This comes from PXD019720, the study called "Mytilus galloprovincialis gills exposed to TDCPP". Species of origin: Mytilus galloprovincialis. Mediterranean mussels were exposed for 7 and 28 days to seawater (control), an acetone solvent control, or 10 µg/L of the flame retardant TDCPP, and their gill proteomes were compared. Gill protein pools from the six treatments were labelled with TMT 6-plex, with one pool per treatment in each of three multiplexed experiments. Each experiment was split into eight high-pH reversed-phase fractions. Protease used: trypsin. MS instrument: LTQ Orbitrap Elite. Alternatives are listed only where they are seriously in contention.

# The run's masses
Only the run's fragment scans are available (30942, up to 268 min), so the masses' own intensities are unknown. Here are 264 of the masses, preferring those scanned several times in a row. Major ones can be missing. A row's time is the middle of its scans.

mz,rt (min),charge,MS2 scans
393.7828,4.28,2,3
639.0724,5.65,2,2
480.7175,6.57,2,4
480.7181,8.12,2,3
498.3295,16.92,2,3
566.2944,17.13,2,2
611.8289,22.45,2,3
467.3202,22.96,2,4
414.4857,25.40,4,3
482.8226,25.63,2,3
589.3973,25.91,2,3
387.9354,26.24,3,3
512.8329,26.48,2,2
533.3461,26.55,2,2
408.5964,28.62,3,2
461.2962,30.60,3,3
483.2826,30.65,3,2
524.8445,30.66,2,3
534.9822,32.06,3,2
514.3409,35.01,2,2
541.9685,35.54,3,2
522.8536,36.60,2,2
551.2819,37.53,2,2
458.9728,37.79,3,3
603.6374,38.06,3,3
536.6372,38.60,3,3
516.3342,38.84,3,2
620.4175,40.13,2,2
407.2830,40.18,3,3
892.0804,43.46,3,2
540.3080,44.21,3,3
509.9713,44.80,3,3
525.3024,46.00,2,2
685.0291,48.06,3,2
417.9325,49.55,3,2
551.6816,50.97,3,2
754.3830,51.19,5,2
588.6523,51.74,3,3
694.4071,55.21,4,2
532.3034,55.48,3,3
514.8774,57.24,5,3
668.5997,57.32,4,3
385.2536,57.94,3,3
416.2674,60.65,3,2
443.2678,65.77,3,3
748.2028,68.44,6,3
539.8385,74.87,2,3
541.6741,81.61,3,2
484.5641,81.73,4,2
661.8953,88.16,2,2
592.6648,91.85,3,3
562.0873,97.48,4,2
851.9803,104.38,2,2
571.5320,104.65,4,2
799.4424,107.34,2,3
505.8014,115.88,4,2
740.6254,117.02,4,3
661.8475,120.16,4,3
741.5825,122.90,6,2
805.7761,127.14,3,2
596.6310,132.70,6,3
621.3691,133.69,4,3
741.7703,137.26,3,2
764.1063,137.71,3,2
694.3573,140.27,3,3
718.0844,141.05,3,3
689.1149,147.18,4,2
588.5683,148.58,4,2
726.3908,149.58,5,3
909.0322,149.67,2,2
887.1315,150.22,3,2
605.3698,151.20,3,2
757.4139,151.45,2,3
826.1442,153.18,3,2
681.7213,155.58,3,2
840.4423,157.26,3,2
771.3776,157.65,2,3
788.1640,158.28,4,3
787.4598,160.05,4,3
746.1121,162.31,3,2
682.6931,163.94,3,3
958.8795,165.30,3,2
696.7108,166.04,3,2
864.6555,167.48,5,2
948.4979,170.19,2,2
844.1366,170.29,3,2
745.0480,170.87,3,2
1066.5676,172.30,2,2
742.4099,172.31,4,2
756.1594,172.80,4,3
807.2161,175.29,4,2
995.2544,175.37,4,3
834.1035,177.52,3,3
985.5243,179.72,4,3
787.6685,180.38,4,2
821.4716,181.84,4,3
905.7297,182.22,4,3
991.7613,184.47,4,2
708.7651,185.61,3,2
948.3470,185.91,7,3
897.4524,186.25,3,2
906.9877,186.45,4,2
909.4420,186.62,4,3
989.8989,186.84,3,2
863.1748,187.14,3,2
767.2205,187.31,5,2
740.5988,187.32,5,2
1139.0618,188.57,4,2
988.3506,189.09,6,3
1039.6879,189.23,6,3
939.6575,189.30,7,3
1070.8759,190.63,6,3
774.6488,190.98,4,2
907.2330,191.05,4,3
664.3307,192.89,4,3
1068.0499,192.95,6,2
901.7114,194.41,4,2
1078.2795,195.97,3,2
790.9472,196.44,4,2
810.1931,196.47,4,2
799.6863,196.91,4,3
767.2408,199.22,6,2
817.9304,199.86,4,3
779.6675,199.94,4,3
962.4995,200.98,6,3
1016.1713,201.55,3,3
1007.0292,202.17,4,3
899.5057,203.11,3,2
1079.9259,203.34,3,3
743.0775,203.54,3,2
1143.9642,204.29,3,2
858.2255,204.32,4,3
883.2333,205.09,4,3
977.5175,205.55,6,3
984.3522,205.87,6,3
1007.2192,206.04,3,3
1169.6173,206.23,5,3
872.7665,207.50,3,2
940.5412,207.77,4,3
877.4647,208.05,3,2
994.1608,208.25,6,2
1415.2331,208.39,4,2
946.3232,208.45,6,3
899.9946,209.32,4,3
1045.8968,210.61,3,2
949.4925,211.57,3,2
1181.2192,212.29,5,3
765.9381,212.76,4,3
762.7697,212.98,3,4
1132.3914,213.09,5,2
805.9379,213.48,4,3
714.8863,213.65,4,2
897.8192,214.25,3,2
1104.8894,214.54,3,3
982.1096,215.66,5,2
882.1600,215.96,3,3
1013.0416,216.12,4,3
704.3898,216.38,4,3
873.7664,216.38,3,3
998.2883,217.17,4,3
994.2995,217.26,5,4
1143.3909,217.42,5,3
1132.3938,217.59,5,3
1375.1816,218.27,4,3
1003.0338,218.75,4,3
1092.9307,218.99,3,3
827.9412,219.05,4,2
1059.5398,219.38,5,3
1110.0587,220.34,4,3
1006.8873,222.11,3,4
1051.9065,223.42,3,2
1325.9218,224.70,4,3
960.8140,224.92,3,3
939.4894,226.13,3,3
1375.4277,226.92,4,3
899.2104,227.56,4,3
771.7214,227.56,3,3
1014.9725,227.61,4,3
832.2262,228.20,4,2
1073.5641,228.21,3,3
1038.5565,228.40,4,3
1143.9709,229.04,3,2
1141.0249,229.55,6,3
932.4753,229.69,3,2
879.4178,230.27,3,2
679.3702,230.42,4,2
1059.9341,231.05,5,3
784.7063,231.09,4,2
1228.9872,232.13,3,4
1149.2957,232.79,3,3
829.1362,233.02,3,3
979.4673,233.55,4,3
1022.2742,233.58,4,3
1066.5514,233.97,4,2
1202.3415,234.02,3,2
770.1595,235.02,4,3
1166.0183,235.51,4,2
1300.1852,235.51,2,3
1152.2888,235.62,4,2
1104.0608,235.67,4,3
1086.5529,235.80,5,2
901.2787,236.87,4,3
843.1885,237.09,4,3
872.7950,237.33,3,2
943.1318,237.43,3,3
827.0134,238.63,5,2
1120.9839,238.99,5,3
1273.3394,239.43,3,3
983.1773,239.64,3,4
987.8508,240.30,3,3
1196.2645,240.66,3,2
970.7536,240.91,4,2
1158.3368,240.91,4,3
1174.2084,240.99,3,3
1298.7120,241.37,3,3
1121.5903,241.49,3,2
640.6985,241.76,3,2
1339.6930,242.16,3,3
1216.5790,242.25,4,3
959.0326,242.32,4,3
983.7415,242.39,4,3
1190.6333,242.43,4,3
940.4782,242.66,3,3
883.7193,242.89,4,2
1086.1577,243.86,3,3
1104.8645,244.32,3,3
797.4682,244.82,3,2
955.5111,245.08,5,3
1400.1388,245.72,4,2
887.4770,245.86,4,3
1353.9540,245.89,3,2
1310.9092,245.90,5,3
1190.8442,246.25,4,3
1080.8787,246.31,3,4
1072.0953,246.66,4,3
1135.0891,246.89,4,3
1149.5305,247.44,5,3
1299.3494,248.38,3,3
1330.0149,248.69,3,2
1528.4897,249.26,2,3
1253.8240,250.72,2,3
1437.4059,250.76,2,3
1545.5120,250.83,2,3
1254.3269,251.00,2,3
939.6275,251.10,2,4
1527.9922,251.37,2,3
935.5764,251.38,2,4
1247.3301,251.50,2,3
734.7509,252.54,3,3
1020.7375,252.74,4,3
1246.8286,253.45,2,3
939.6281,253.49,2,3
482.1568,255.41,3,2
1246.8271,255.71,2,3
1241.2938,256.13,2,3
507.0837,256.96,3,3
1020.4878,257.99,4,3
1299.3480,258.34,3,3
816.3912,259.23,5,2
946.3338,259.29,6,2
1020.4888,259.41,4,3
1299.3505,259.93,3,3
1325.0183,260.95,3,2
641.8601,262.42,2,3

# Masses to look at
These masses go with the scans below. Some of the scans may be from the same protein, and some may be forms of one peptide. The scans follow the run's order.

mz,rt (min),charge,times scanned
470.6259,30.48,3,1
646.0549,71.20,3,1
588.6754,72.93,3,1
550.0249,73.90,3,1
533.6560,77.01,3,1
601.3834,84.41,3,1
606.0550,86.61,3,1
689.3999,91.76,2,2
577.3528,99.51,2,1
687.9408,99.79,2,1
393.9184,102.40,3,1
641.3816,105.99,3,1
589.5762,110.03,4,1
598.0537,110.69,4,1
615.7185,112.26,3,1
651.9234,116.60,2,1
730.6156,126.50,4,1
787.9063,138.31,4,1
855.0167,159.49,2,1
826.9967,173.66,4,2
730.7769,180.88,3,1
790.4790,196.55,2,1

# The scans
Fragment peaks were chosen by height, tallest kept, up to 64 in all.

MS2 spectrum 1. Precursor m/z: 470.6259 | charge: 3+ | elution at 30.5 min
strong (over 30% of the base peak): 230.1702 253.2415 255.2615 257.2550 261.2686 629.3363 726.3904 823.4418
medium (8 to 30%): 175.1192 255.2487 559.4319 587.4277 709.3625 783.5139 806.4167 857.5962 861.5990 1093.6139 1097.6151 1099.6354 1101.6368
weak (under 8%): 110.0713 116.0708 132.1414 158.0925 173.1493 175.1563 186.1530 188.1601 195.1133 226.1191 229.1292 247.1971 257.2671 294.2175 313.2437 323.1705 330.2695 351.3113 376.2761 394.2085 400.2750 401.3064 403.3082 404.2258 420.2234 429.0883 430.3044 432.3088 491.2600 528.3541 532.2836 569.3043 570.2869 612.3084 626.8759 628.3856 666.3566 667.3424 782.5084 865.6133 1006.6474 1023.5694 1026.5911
Proposed peptide: [TMT6plex]-K[TMT6plex]PPPQASAR
Posterior probability: 0.99
Lower-ranked matches: n/a
From: Calcium-transporting ATPase (MGAL_10B079547, A0A8B6CYD5)
Identified fragments: 158.0925 = y1-NH3 | 175.1192 = y1 | 229.1292 = y2-NH3 | 230.1702 = intact tag | 294.2175 = b1++ | 323.1705 = int PPQ | 394.2085 = int PPQA | 404.2258 = y4 | 420.2234 = int PPPQ | 491.2600 = int PPPQA | 532.2836 = y5 | 559.4319 = a1 | 587.4277 = b1 | 612.3084 = y6-NH3 | 629.3363 = y6 | 709.3625 = y7-NH3 | 726.3904 = y7 | 806.4167 = y8-NH3 | 823.4418 = y8 | 1006.6474 = b5

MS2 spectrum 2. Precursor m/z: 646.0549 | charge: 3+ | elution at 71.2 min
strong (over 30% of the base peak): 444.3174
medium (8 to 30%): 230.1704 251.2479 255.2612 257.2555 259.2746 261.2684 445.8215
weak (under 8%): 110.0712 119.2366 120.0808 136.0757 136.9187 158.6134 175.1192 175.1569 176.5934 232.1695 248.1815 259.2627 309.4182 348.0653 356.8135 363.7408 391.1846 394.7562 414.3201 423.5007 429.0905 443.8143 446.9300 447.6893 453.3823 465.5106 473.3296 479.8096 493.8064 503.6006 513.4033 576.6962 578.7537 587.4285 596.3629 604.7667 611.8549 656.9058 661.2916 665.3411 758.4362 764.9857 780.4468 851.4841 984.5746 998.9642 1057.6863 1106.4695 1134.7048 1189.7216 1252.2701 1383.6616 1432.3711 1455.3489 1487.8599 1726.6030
Proposed peptide: [TMT6plex]-K[TMT6plex]SNPTVAPSYGK[TMT6plex]
Posterior probability: 0.80
Lower-ranked matches: n/a
From: non-specific serine/threonine protein kinase (MGAL_10B013651, A0A8B6E1X3), if the peptide is right
Identified fragments: 136.0757 = imm Y | 230.1704 = intact tag | 394.7562 = b3++ | 493.8064 = b5++ | 587.4285 = b1 | 596.3629 = y3 | 780.4468 = y5 | 851.4841 = y6

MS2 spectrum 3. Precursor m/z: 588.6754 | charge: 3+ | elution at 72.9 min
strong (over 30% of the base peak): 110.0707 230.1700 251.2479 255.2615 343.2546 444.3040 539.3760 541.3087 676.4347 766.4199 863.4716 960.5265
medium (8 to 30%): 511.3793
Proposed peptide: [TMT6plex]-LPVHQPPPQPTAPR
Posterior probability: 0.99
Lower-ranked matches: n/a
From: Ataxin-2 C-terminal domain-containing protein (MGAL_10B054916, A0A8B6FC12)
Identified fragments: 110.0707 = imm H | 230.1700 = intact tag | 343.2546 = b1 | 511.3793 = a3 | 539.3760 = b3 | 541.3087 = y5 | 676.4347 = b4 | 766.4199 = y7 | 863.4716 = y8 | 960.5265 = y9

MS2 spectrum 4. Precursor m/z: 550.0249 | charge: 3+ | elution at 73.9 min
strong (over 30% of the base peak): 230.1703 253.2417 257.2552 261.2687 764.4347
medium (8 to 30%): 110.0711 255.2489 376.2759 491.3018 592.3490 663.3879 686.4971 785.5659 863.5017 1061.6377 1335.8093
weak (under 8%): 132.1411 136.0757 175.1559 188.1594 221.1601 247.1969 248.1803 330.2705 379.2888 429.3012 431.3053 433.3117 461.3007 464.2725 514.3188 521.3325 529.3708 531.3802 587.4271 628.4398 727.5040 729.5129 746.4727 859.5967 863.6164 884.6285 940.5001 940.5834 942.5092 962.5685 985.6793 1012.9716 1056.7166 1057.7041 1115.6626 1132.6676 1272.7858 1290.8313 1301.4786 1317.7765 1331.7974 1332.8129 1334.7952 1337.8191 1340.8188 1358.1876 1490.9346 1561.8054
Proposed peptide: [TMT6plex]-K[TMT6plex]VVVTATDK[TMT6plex]
Posterior probability: 0.99
Lower-ranked matches: n/a
From: Uncharacterized protein (MGAL_10B081996, A0A8B6C387)
Identified fragments: 230.1703 = intact tag | 376.2759 = y1 | 491.3018 = y2 | 587.4271 = b1 | 592.3490 = y3 | 663.3879 = y4 | 686.4971 = b2 | 764.4347 = y5 | 785.5659 = b3 | 863.5017 = y6 | 884.6285 = b4 | 962.5685 = y7 | 985.6793 = b5 | 1056.7166 = b6 | 1061.6377 = y8 | 1272.7858 = b8

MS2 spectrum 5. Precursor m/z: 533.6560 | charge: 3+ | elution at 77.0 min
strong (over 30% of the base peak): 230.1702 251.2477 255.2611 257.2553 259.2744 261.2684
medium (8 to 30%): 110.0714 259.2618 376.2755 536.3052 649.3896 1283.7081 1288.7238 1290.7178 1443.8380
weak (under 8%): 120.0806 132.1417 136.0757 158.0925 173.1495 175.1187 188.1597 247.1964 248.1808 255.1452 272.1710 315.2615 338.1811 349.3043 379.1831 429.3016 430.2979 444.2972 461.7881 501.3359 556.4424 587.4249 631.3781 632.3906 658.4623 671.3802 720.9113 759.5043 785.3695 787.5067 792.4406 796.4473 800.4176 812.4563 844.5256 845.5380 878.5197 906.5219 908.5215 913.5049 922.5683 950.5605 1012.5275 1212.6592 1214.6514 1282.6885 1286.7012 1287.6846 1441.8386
Proposed peptide: [TMT6plex]-K[TMT6plex]FTDLC[Carbamidomethyl]K[TMT6plex]
Posterior probability: 0.55
Lower-ranked matches: n/a
From: DUF19 domain-containing protein (MGAL_10B014992, A0A8B6G378), if the peptide is right
Identified fragments: 120.0806 = imm F | 230.1702 = intact tag | 338.1811 = y6+++ | 376.2755 = y1 | 536.3052 = y2 | 587.4249 = b1 | 631.3781 = y3-H2O | 649.3896 = y3 | 922.5683 = a4 | 950.5605 = b4 | 1012.5275 = y6

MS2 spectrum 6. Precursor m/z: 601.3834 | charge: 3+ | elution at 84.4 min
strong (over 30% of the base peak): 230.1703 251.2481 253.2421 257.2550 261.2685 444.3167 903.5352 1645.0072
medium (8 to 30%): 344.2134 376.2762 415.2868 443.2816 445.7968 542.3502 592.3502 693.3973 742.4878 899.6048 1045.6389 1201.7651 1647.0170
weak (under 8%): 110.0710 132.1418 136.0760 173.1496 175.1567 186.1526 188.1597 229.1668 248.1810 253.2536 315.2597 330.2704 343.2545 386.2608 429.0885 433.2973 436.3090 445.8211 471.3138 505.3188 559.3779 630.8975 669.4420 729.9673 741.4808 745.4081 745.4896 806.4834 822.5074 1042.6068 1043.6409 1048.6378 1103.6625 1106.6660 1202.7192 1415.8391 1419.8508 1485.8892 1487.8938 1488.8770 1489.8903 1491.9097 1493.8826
Proposed peptide: [TMT6plex]-NVVK[TMT6plex]PLTSEK[TMT6plex]
Posterior probability: 0.99
Lower-ranked matches: n/a
From: a variant or close relative of Switch-associated protein 70 (MGAL_10B036835, A0A8B6D610)
Identified fragments: 230.1703 = intact tag | 344.2134 = b1 | 376.2762 = y1 | 415.2868 = a2 | 443.2816 = b2 | 505.3188 = y2 | 542.3502 = b3 | 592.3502 = y3 | 630.8975 = y7++ | 693.3973 = y4 | 729.9673 = y9++ | 806.4834 = y5 | 899.6048 = b4 | 903.5352 = y6

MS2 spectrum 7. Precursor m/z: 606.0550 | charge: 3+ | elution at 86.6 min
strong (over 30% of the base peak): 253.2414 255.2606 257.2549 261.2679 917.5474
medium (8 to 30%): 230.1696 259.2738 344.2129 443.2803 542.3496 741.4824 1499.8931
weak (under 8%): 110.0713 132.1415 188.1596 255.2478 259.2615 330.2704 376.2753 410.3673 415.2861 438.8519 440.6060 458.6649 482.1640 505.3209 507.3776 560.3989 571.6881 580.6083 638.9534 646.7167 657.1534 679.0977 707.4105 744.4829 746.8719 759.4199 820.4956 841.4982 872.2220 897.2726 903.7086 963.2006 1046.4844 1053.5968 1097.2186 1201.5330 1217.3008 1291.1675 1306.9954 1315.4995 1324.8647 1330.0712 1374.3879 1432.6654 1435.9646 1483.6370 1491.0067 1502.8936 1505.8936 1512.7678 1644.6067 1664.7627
Proposed peptide: [TMT6plex]-NVVK[TMT6plex]PLTTEK[TMT6plex]
Posterior probability: 0.99
Lower-ranked matches: n/a
From: Switch-associated protein 70 (MGAL_10B036835, A0A8B6D610)
Identified fragments: 230.1696 = intact tag | 344.2129 = b1 | 376.2753 = y1 | 415.2861 = a2 | 443.2803 = b2 | 505.3209 = y2 | 542.3496 = b3 | 707.4105 = y4 | 820.4956 = y5 | 917.5474 = y6

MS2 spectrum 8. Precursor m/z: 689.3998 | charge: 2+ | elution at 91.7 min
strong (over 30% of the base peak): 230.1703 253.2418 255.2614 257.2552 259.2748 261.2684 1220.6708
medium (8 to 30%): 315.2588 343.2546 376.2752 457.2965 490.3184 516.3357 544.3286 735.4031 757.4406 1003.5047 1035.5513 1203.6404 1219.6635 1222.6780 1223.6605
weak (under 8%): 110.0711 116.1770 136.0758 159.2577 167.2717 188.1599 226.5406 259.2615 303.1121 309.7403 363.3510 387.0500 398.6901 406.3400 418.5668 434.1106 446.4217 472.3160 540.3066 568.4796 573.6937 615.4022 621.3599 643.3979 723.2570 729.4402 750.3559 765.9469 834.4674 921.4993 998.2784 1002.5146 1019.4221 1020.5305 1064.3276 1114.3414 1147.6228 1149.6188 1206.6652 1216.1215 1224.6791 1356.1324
Proposed peptide: [TMT6plex]-LNSVNMNK[TMT6plex]
Posterior probability: 0.99
Lower-ranked matches: n/a
From: Switch-associated protein 70 (MGAL_10B036835, A0A8B6D610)
Identified fragments: 230.1703 = intact tag | 315.2588 = a1 | 343.2546 = b1 | 376.2752 = y1 | 457.2965 = b2 | 490.3184 = y2 | 516.3357 = a3 | 544.3286 = b3 | 615.4022 = a4 | 621.3599 = y3 | 643.3979 = b4 | 729.4402 = a5 | 735.4031 = y4 | 757.4406 = b5 | 834.4674 = y5 | 921.4993 = y6 | 1002.5146 = b7 | 1035.5513 = y7

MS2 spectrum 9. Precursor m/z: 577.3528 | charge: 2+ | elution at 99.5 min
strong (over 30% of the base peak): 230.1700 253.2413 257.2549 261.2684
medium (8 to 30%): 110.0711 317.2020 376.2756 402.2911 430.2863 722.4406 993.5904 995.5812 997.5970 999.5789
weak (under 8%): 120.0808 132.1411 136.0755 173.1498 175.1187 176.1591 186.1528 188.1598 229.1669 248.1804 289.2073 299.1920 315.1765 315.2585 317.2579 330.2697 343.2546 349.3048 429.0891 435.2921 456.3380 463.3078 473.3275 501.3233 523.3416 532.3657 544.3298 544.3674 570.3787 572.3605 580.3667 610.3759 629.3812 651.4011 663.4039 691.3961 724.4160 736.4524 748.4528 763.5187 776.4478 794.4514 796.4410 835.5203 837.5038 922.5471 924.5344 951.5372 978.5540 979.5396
Proposed peptide: unidentified

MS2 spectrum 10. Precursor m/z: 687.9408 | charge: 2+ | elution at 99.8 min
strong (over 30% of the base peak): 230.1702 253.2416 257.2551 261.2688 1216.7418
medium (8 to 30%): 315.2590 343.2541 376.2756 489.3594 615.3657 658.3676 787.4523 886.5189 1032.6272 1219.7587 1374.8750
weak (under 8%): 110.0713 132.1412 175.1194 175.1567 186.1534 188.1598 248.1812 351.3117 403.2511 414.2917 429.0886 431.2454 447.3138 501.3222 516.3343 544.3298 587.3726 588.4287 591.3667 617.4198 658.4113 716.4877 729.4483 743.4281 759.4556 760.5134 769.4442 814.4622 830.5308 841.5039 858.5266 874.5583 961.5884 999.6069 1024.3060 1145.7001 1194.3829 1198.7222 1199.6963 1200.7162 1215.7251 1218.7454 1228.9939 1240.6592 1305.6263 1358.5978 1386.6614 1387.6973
Proposed peptide: [TMT6plex]-IASNATVLK[TMT6plex]
Posterior probability: 0.99
Lower-ranked matches: n/a
From: Uncharacterized protein (MGAL_10B009474, A0A8B6FAK8)
Identified fragments: 230.1702 = intact tag | 315.2590 = a1 | 343.2541 = b1 | 376.2756 = y1 | 414.2917 = b2 | 489.3594 = y2 | 501.3222 = b3 | 587.3726 = a4 | 588.4287 = y3 | 615.3657 = b4 | 759.4556 = a6 | 760.5134 = y5 | 769.4442 = b6-H2O | 787.4523 = b6 | 858.5266 = a7 | 874.5583 = y6 | 886.5189 = b7 | 961.5884 = y7 | 999.6069 = b8 | 1032.6272 = y8 | 1374.8750 = precursor

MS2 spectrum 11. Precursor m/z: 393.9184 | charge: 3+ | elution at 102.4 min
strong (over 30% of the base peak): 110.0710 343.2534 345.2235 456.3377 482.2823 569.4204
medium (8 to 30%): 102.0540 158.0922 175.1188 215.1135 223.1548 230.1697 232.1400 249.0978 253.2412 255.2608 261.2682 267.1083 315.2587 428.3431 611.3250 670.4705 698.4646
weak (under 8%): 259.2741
Proposed peptide: [TMT6plex]-LLLEHIGR
Posterior probability: 0.98
Lower-ranked matches: n/a
From: C2H2-type domain-containing protein (MGAL_10B092752, A0A8B6CPA9)
Identified fragments: 102.0540 = imm E | 110.0710 = imm H | 158.0922 = y1-NH3 | 175.1188 = y1 | 215.1135 = y2-NH3 | 230.1697 = intact tag | 232.1400 = y2 | 249.0978 = int EH-H2O | 267.1083 = int EH | 315.2587 = a1 | 343.2534 = b1 | 345.2235 = y3 | 428.3431 = a2 | 456.3377 = b2 | 482.2823 = y4 | 569.4204 = b3 | 611.3250 = y5 | 670.4705 = a4 | 698.4646 = b4

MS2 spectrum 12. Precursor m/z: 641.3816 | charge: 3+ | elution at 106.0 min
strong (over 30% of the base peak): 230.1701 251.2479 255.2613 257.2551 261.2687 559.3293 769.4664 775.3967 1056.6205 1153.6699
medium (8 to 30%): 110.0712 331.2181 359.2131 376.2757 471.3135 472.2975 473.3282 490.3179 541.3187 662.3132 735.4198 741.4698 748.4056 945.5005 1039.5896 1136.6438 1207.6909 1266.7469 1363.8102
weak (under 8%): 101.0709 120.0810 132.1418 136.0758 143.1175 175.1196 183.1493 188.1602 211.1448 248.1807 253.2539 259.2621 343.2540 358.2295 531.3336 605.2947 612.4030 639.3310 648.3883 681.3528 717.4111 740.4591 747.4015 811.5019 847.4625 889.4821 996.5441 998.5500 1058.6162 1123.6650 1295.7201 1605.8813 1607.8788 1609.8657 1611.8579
Proposed peptide: [TMT6plex]-ELSPLPPMAQRPK[TMT6plex]
Posterior probability: 0.99
Lower-ranked matches: n/a
From: Double-stranded RNA-binding protein Staufen (MGAL_10B023572, A0A8B6F9X6)
Identified fragments: 101.0709 = imm Q | 230.1701 = intact tag | 331.2181 = a1 | 359.2131 = b1 | 376.2757 = y1 | 472.2975 = b2 | 473.3282 = y2 | 531.3336 = a3 | 541.3187 = b3-H2O | 559.3293 = b3 | 612.4030 = y3-NH3 | 681.3528 = int PPMAQR | 717.4111 = y11-NH3++ | 740.4591 = y4-NH3 | 741.4698 = a5 | 769.4664 = b5 | 811.5019 = y5-NH3 | 1039.5896 = y7-NH3 | 1056.6205 = y7 | 1136.6438 = y8-NH3 | 1153.6699 = y8 | 1266.7469 = y9 | 1363.8102 = y10

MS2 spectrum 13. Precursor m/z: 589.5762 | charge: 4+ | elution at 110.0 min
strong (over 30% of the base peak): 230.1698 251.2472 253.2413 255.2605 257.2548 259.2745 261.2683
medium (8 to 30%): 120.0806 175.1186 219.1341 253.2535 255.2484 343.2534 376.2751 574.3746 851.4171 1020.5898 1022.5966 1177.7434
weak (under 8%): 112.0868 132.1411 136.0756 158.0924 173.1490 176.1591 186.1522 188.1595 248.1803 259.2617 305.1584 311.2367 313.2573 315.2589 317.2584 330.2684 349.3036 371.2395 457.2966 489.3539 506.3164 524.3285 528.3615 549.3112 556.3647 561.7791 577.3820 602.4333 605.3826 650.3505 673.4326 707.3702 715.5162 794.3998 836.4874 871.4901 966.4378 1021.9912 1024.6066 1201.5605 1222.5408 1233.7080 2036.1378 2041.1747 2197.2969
Proposed peptide: [TMT6plex]-K[TMT6plex]AFLEADRDGSGTLNFR
Posterior probability: 0.90
Lower-ranked matches: n/a
From: Switch-associated protein 70 (MGAL_10B036835, A0A8B6D610)
Identified fragments: 112.0868 = imm R-NH3 | 120.0806 = imm F | 158.0924 = y1-NH3 | 175.1186 = y1 | 305.1584 = y2-NH3 | 524.3285 = b5++ | 549.3112 = y4 | 561.7791 = y10++ | 650.3505 = y5 | 707.3702 = y6 | 794.3998 = y7 | 851.4171 = y8 | 966.4378 = y9 | 1233.7080 = b7

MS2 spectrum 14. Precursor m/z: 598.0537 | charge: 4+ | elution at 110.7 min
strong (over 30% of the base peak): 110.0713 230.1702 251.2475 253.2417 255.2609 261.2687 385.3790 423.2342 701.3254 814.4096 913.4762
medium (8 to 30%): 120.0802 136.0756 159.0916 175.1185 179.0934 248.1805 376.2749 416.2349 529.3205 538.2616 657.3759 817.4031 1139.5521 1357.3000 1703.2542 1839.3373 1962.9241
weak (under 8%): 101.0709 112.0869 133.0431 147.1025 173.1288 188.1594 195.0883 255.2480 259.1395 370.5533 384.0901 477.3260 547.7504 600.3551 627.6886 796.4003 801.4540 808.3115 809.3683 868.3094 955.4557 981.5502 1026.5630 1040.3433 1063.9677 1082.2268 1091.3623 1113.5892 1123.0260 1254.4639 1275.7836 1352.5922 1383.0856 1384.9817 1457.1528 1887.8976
Proposed peptide: [TMT6plex]-GELQC[Carbamidomethyl]HGAGHSLVLYDFTR
Posterior probability: 0.99
Lower-ranked matches: n/a
From: Uncharacterized protein (MGAL_10B003799, A0A8B6F984)
Identified fragments: 101.0709 = imm Q | 110.0713 = imm H | 112.0869 = imm R-NH3 | 120.0802 = imm F | 133.0431 = imm C(cam) | 136.0756 = imm Y | 175.1185 = y1 | 195.0883 = int HG | 230.1702 = intact tag | 259.1395 = y2-NH3 | 416.2349 = b2 | 423.2342 = y3 | 529.3205 = b3 | 538.2616 = y4 | 657.3759 = b4 | 701.3254 = y5 | 796.4003 = y6-H2O | 814.4096 = y6 | 817.4031 = b5 | 913.4762 = y7 | 1026.5630 = y8 | 1113.5892 = y9 | 1139.5521 = b9

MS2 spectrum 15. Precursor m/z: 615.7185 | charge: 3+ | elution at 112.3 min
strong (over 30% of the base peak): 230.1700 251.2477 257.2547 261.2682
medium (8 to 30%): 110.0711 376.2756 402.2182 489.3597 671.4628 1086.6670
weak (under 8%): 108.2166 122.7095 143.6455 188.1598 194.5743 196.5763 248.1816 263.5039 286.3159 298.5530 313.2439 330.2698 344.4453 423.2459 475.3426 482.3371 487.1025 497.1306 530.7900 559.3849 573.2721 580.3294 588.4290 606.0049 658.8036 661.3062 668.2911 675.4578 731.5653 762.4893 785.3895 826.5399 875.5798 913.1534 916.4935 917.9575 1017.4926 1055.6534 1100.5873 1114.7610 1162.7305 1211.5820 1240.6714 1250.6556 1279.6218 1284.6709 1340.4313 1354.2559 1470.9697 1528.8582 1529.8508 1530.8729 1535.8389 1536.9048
Proposed peptide: [TMT6plex]-GDK[TMT6plex]PNLSSVLK[TMT6plex]
Posterior probability: 0.90
Lower-ranked matches: n/a
From: ATP-binding cassette, subfamily G (WHITE), member 2 (MGAL_10B007775, A0A8B6DS38)
Identified fragments: 230.1700 = intact tag | 376.2756 = y1 | 402.2182 = b2 | 489.3597 = y2 | 588.4290 = y3 | 675.4578 = y4 | 762.4893 = y5 | 875.5798 = y6 | 1086.6670 = y8

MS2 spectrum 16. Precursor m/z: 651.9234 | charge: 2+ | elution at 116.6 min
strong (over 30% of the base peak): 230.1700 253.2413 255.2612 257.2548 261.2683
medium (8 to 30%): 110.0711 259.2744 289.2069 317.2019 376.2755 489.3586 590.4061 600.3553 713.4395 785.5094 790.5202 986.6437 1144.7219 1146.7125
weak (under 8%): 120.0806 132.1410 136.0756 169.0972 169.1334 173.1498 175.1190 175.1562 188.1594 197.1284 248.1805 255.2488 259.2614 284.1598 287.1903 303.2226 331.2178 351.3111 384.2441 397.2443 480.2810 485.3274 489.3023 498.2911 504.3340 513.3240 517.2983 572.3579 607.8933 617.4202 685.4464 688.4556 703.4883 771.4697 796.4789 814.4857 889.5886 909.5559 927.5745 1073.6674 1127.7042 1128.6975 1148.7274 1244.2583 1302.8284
Proposed peptide: [TMT6plex]-SPVSLTIK[TMT6plex]
Posterior probability: 0.99
Lower-ranked matches: n/a
From: Uncharacterized protein (MGAL_10B009474, A0A8B6FAK8)
Identified fragments: 230.1700 = intact tag | 284.1598 = int PVS | 289.2069 = a1 | 317.2019 = b1 | 376.2755 = y1 | 397.2443 = int PVSL | 485.3274 = a3 | 489.3586 = y2 | 498.2911 = int PVSLT | 513.3240 = b3 | 572.3579 = a4 | 590.4061 = y3 | 600.3553 = b4 | 685.4464 = a5 | 703.4883 = y4 | 713.4395 = b5 | 790.5202 = y5 | 796.4789 = b6-H2O | 814.4857 = b6 | 889.5886 = y6 | 909.5559 = b7-H2O | 927.5745 = b7 | 986.6437 = y7

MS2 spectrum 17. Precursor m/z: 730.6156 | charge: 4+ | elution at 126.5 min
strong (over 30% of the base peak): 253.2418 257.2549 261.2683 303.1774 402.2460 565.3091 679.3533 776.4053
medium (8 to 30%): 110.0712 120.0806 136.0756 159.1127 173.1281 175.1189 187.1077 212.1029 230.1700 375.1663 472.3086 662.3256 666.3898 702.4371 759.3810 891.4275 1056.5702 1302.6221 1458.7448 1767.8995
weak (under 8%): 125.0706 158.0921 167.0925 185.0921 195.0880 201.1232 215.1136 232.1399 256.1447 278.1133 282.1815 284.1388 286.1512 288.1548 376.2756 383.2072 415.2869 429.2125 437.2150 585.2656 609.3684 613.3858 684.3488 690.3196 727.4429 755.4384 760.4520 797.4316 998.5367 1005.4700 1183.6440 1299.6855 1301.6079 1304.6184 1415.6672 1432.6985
Proposed peptide: VSLSMGHGGK[TMT6plex]PWVSDFNDPNYVAGR
Posterior probability: 0.99
Lower-ranked matches: n/a
From: Cytosolic nonspecific dipeptidase (MGAL_10B057153, A0A8B6GU63)
Identified fragments: 110.0712 = imm H | 120.0806 = imm F | 136.0756 = imm Y | 158.0921 = y1-NH3 | 159.1127 = a2 | 167.0925 = int GH-CO | 173.1281 = int SL-CO | 175.1189 = y1 | 187.1077 = b2 | 195.0880 = int GH | 201.1232 = int SL | 212.1029 = int PN | 215.1136 = y2-NH3 | 230.1700 = intact tag | 232.1399 = y2 | 256.1447 = int PW-CO | 278.1133 = int NY | 282.1815 = b3-H2O | 284.1388 = int PW | 286.1512 = y3-NH3 | 288.1548 = int SLS | 303.1774 = y3 | 375.1663 = int PNY | 383.2072 = int PWV | 402.2460 = y4 | 415.2869 = int GK[TMT6plex] | 437.2150 = y8-H2O++ | 472.3086 = int GGK[TMT6plex] | 565.3091 = y5 | 585.2656 = int PWVSD | 609.3684 = int HGGK[TMT6plex] | 662.3256 = y6-NH3 | 679.3533 = y6 | 759.3810 = y7-NH3 | 776.4053 = y7 | 891.4275 = y8 | 1005.4700 = y9 | 1183.6440 = b10 | 1767.8995 = b15

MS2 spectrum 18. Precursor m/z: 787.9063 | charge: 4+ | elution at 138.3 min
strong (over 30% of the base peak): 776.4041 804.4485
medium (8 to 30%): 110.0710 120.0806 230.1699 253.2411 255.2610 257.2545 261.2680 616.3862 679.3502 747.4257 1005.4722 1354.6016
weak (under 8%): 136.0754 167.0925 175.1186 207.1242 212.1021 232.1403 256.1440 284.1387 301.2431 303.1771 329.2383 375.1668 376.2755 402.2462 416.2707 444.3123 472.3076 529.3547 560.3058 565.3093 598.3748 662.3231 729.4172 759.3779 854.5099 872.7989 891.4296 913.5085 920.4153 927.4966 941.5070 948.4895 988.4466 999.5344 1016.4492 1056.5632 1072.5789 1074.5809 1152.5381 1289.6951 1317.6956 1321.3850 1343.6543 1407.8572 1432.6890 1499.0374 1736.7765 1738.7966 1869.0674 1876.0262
Against scan 17, this peptide measures about 229.16 Da heavier. Recurring here: scan 17's y2, y3, y4, y5, y6, y7, y8 and y9. Shifted by that mass: scan 17's b2 to 416.2707.
Proposed peptide: [TMT6plex]-VSLSMGHGGK[TMT6plex]PWVSDFNDPNYVAGR
Posterior probability: 0.99
Lower-ranked matches: n/a
From: Cytosolic nonspecific dipeptidase (MGAL_10B057153, A0A8B6GU63)
Identified fragments: 110.0710 = imm H | 120.0806 = imm F | 136.0754 = imm Y | 175.1186 = y1 | 212.1021 = int PN | 230.1699 = intact tag | 232.1403 = y2 | 256.1440 = int PW-CO | 284.1387 = int PW | 301.2431 = a1 | 303.1771 = y3 | 329.2383 = b1 | 375.1668 = int PNY | 402.2462 = y4 | 416.2707 = b2 | 472.3076 = int GGK[TMT6plex] | 529.3547 = b3 | 565.3093 = y5 | 598.3748 = b4-H2O | 616.3862 = b4 | 662.3231 = y6-NH3 | 679.3502 = y6 | 729.4172 = b5-H2O | 747.4257 = b5 | 759.3779 = y7-NH3 | 776.4041 = y7 | 804.4485 = b6 | 891.4296 = y8 | 913.5085 = a7 | 941.5070 = b7 | 988.4466 = y9-NH3 | 1005.4722 = y9 | 1072.5789 = b16++ | 1152.5381 = y10 | 1354.6016 = y12

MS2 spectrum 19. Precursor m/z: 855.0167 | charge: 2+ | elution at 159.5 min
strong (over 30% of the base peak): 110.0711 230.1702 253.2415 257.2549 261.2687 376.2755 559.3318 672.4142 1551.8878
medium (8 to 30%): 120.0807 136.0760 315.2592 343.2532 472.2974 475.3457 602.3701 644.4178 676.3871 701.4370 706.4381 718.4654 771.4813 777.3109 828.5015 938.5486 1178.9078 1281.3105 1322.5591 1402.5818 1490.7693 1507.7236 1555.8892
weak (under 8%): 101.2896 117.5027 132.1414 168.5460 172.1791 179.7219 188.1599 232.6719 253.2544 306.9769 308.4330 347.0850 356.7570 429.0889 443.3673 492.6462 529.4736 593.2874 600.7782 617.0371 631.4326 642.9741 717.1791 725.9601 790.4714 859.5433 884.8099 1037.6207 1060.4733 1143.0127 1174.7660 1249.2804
Proposed peptide: [TMT6plex]-LESLVGYSGVVK[TMT6plex]
Posterior probability: 0.99
Lower-ranked matches: n/a
From: Switch-associated protein 70 (MGAL_10B036835, A0A8B6D610)
Identified fragments: 136.0760 = imm Y | 230.1702 = intact tag | 315.2592 = a1 | 343.2532 = b1 | 376.2755 = y1 | 472.2974 = b2 | 475.3457 = y2 | 559.3318 = b3 | 631.4326 = y4 | 644.4178 = a4 | 672.4142 = b4 | 701.4370 = y5-NH3 | 718.4654 = y5 | 771.4813 = b5 | 828.5015 = b6 | 938.5486 = y7 | 1037.6207 = y8

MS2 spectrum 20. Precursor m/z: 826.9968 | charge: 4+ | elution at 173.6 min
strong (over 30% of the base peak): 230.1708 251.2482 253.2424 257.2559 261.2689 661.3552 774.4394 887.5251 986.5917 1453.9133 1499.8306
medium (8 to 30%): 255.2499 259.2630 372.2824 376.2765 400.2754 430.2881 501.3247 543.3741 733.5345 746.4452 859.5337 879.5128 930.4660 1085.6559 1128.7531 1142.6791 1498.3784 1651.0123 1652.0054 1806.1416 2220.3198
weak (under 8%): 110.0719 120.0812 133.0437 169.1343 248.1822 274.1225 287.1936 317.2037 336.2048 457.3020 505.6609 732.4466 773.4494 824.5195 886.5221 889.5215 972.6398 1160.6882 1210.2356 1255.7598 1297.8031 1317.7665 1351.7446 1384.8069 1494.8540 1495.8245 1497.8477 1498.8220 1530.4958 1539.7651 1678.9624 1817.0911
Proposed peptide: [TMT6plex]-GLTC[Carbamidomethyl]LLVVGIEDPVRPEVPNAIK[TMT6plex]K[TMT6plex]
Posterior probability: 0.99
Lower-ranked matches: n/a
From: Calcium-transporting ATPase (MGAL_10B079547, A0A8B6CYD5)
Identified fragments: 133.0437 = imm C(cam) | 230.1708 = intact tag | 274.1225 = int C[Carbamidomethyl]L | 287.1936 = b1 | 372.2824 = a2 | 376.2765 = y1 | 400.2754 = b2 | 501.3247 = b3 | 661.3552 = b4 | 733.5345 = y2 | 746.4452 = a5 | 774.4394 = b5 | 859.5337 = a6 | 887.5251 = b6 | 986.5917 = b7 | 1085.6559 = b8 | 1128.7531 = y6 | 1142.6791 = b9 | 1255.7598 = b10 | 1384.8069 = b11 | 1453.9133 = y9 | 1499.8306 = b12 | 1806.1416 = y12 | 2220.3198 = y16

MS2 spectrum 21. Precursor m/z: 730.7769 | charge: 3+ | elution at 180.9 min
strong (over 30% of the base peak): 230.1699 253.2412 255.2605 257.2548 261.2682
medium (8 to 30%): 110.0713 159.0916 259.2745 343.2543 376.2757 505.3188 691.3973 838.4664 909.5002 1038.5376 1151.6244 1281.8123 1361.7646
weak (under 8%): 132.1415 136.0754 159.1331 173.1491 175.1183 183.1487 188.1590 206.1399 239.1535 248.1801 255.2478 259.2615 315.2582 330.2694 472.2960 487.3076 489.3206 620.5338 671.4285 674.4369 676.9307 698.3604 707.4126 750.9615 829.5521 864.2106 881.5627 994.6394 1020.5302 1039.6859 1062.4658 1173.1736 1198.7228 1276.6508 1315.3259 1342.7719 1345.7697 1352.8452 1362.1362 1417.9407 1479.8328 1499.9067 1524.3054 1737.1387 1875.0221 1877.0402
Proposed peptide: [TMT6plex]-IEK[TMT6plex]PILEAFWEK[TMT6plex]
Posterior probability: 0.99
Lower-ranked matches: n/a
From: Uncharacterized protein (MGAL_10B009474, A0A8B6FAK8)
Identified fragments: 159.0916 = imm W | 230.1699 = intact tag | 315.2582 = a1 | 343.2543 = b1 | 376.2757 = y1 | 472.2960 = b2 | 487.3076 = y2-H2O | 505.3188 = y2 | 676.9307 = b8++ | 691.3973 = y3 | 829.5521 = b3 | 838.4664 = y4 | 909.5002 = y5 | 1020.5302 = y6-H2O | 1038.5376 = y6 | 1039.6859 = b5 | 1151.6244 = y7 | 1281.8123 = b7 | 1352.8452 = b8 | 1361.7646 = y9 | 1499.9067 = b9

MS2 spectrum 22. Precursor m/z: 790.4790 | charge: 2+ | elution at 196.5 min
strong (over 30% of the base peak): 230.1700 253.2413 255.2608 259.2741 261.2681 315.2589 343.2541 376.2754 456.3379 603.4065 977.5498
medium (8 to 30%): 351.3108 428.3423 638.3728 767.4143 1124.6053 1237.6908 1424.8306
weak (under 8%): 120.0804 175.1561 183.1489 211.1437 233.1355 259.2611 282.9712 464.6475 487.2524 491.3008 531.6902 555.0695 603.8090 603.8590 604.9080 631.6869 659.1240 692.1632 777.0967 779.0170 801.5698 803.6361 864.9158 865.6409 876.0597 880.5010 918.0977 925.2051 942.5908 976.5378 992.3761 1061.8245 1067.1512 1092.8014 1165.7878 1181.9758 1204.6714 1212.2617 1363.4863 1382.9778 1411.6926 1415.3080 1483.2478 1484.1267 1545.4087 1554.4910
Proposed peptide: [TMT6plex]-IIFPLEFDK[TMT6plex]
Posterior probability: 0.99
Lower-ranked matches: n/a
From: Switch-associated protein 70 (MGAL_10B036835, A0A8B6D610)
Identified fragments: 120.0804 = imm F | 230.1700 = intact tag | 315.2589 = a1 | 343.2541 = b1 | 376.2754 = y1 | 428.3423 = a2 | 456.3379 = b2 | 487.2524 = int FPLE | 491.3008 = y2 | 603.4065 = b3 | 638.3728 = y3 | 767.4143 = y4 | 880.5010 = y5 | 942.5908 = b6 | 977.5498 = y6 | 1124.6053 = y7 | 1204.6714 = b8 | 1237.6908 = y8

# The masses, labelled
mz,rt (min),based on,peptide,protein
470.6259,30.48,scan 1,[TMT6plex]-K[TMT6plex]PPPQASAR,Calcium-transporting ATPase (A0A8B6CYD5)
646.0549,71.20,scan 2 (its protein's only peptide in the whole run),[TMT6plex]-K[TMT6plex]SNPTVAPSYGK[TMT6plex] (uncertain),"non-specific serine/threonine protein kinase (A0A8B6E1X3), if the peptide is right (rests on one peptide)"
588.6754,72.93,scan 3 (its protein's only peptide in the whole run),[TMT6plex]-LPVHQPPPQPTAPR,Ataxin-2 C-terminal domain-containing protein (A0A8B6FC12) (rests on one peptide)
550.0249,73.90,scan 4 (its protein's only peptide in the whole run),[TMT6plex]-K[TMT6plex]VVVTATDK[TMT6plex],Uncharacterized protein (A0A8B6C387) (rests on one peptide)
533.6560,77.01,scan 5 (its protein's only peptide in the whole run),[TMT6plex]-K[TMT6plex]FTDLC[Carbamidomethyl]K[TMT6plex] (uncertain),"DUF19 domain-containing protein (A0A8B6G378), if the peptide is right (rests on one peptide)"
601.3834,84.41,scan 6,[TMT6plex]-NVVK[TMT6plex]PLTSEK[TMT6plex],a variant or close relative of Switch-associated protein 70 (A0A8B6D610)
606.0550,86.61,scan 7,[TMT6plex]-NVVK[TMT6plex]PLTTEK[TMT6plex],Switch-associated protein 70 (A0A8B6D610)
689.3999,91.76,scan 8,[TMT6plex]-LNSVNMNK[TMT6plex],Switch-associated protein 70 (A0A8B6D610)
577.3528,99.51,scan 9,no label,-
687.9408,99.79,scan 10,[TMT6plex]-IASNATVLK[TMT6plex],Uncharacterized protein (A0A8B6FAK8)
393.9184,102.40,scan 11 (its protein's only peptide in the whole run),[TMT6plex]-LLLEHIGR,C2H2-type domain-containing protein (A0A8B6CPA9) (rests on one peptide)
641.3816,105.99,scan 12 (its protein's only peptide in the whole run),[TMT6plex]-ELSPLPPMAQRPK[TMT6plex],Double-stranded RNA-binding protein Staufen (A0A8B6F9X6) (rests on one peptide)
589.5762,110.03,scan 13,[TMT6plex]-K[TMT6plex]AFLEADRDGSGTLNFR,Switch-associated protein 70 (A0A8B6D610)
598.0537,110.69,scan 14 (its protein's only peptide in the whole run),[TMT6plex]-GELQC[Carbamidomethyl]HGAGHSLVLYDFTR,Uncharacterized protein (A0A8B6F984) (rests on one peptide)
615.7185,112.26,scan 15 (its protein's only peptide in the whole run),[TMT6plex]-GDK[TMT6plex]PNLSSVLK[TMT6plex],"ATP-binding cassette, subfamily G (WHITE), member 2 (A0A8B6DS38) (rests on one peptide)"
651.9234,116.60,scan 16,[TMT6plex]-SPVSLTIK[TMT6plex],Uncharacterized protein (A0A8B6FAK8)
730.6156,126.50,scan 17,VSLSMGHGGK[TMT6plex]PWVSDFNDPNYVAGR,Cytosolic nonspecific dipeptidase (A0A8B6GU63)
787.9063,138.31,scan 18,[TMT6plex]-VSLSMGHGGK[TMT6plex]PWVSDFNDPNYVAGR,Cytosolic nonspecific dipeptidase (A0A8B6GU63)
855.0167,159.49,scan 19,[TMT6plex]-LESLVGYSGVVK[TMT6plex],Switch-associated protein 70 (A0A8B6D610)
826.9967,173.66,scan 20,[TMT6plex]-GLTC[Carbamidomethyl]LLVVGIEDPVRPEVPNAIK[TMT6plex]K[TMT6plex],Calcium-transporting ATPase (A0A8B6CYD5)
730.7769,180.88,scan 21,[TMT6plex]-IEK[TMT6plex]PILEAFWEK[TMT6plex],Uncharacterized protein (A0A8B6FAK8)
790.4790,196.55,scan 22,[TMT6plex]-IIFPLEFDK[TMT6plex],Switch-associated protein 70 (A0A8B6D610)

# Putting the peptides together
- Scans 1 and 20: 2 peptides of Calcium-transporting ATPase (MGAL_10B079547, A0A8B6CYD5). These scans cover residues 65-73 and 398-421 of its 910 residues.
- Scans 6, 7, 8, 13, 19 and 22: 6 peptides of Switch-associated protein 70 (MGAL_10B036835, A0A8B6D610) or of its close relatives.
- Scans 10, 16 and 21: 3 peptides of Uncharacterized protein (MGAL_10B009474, A0A8B6FAK8). These scans cover residues 302-313, 337-344 and 366-374 of its 379 residues.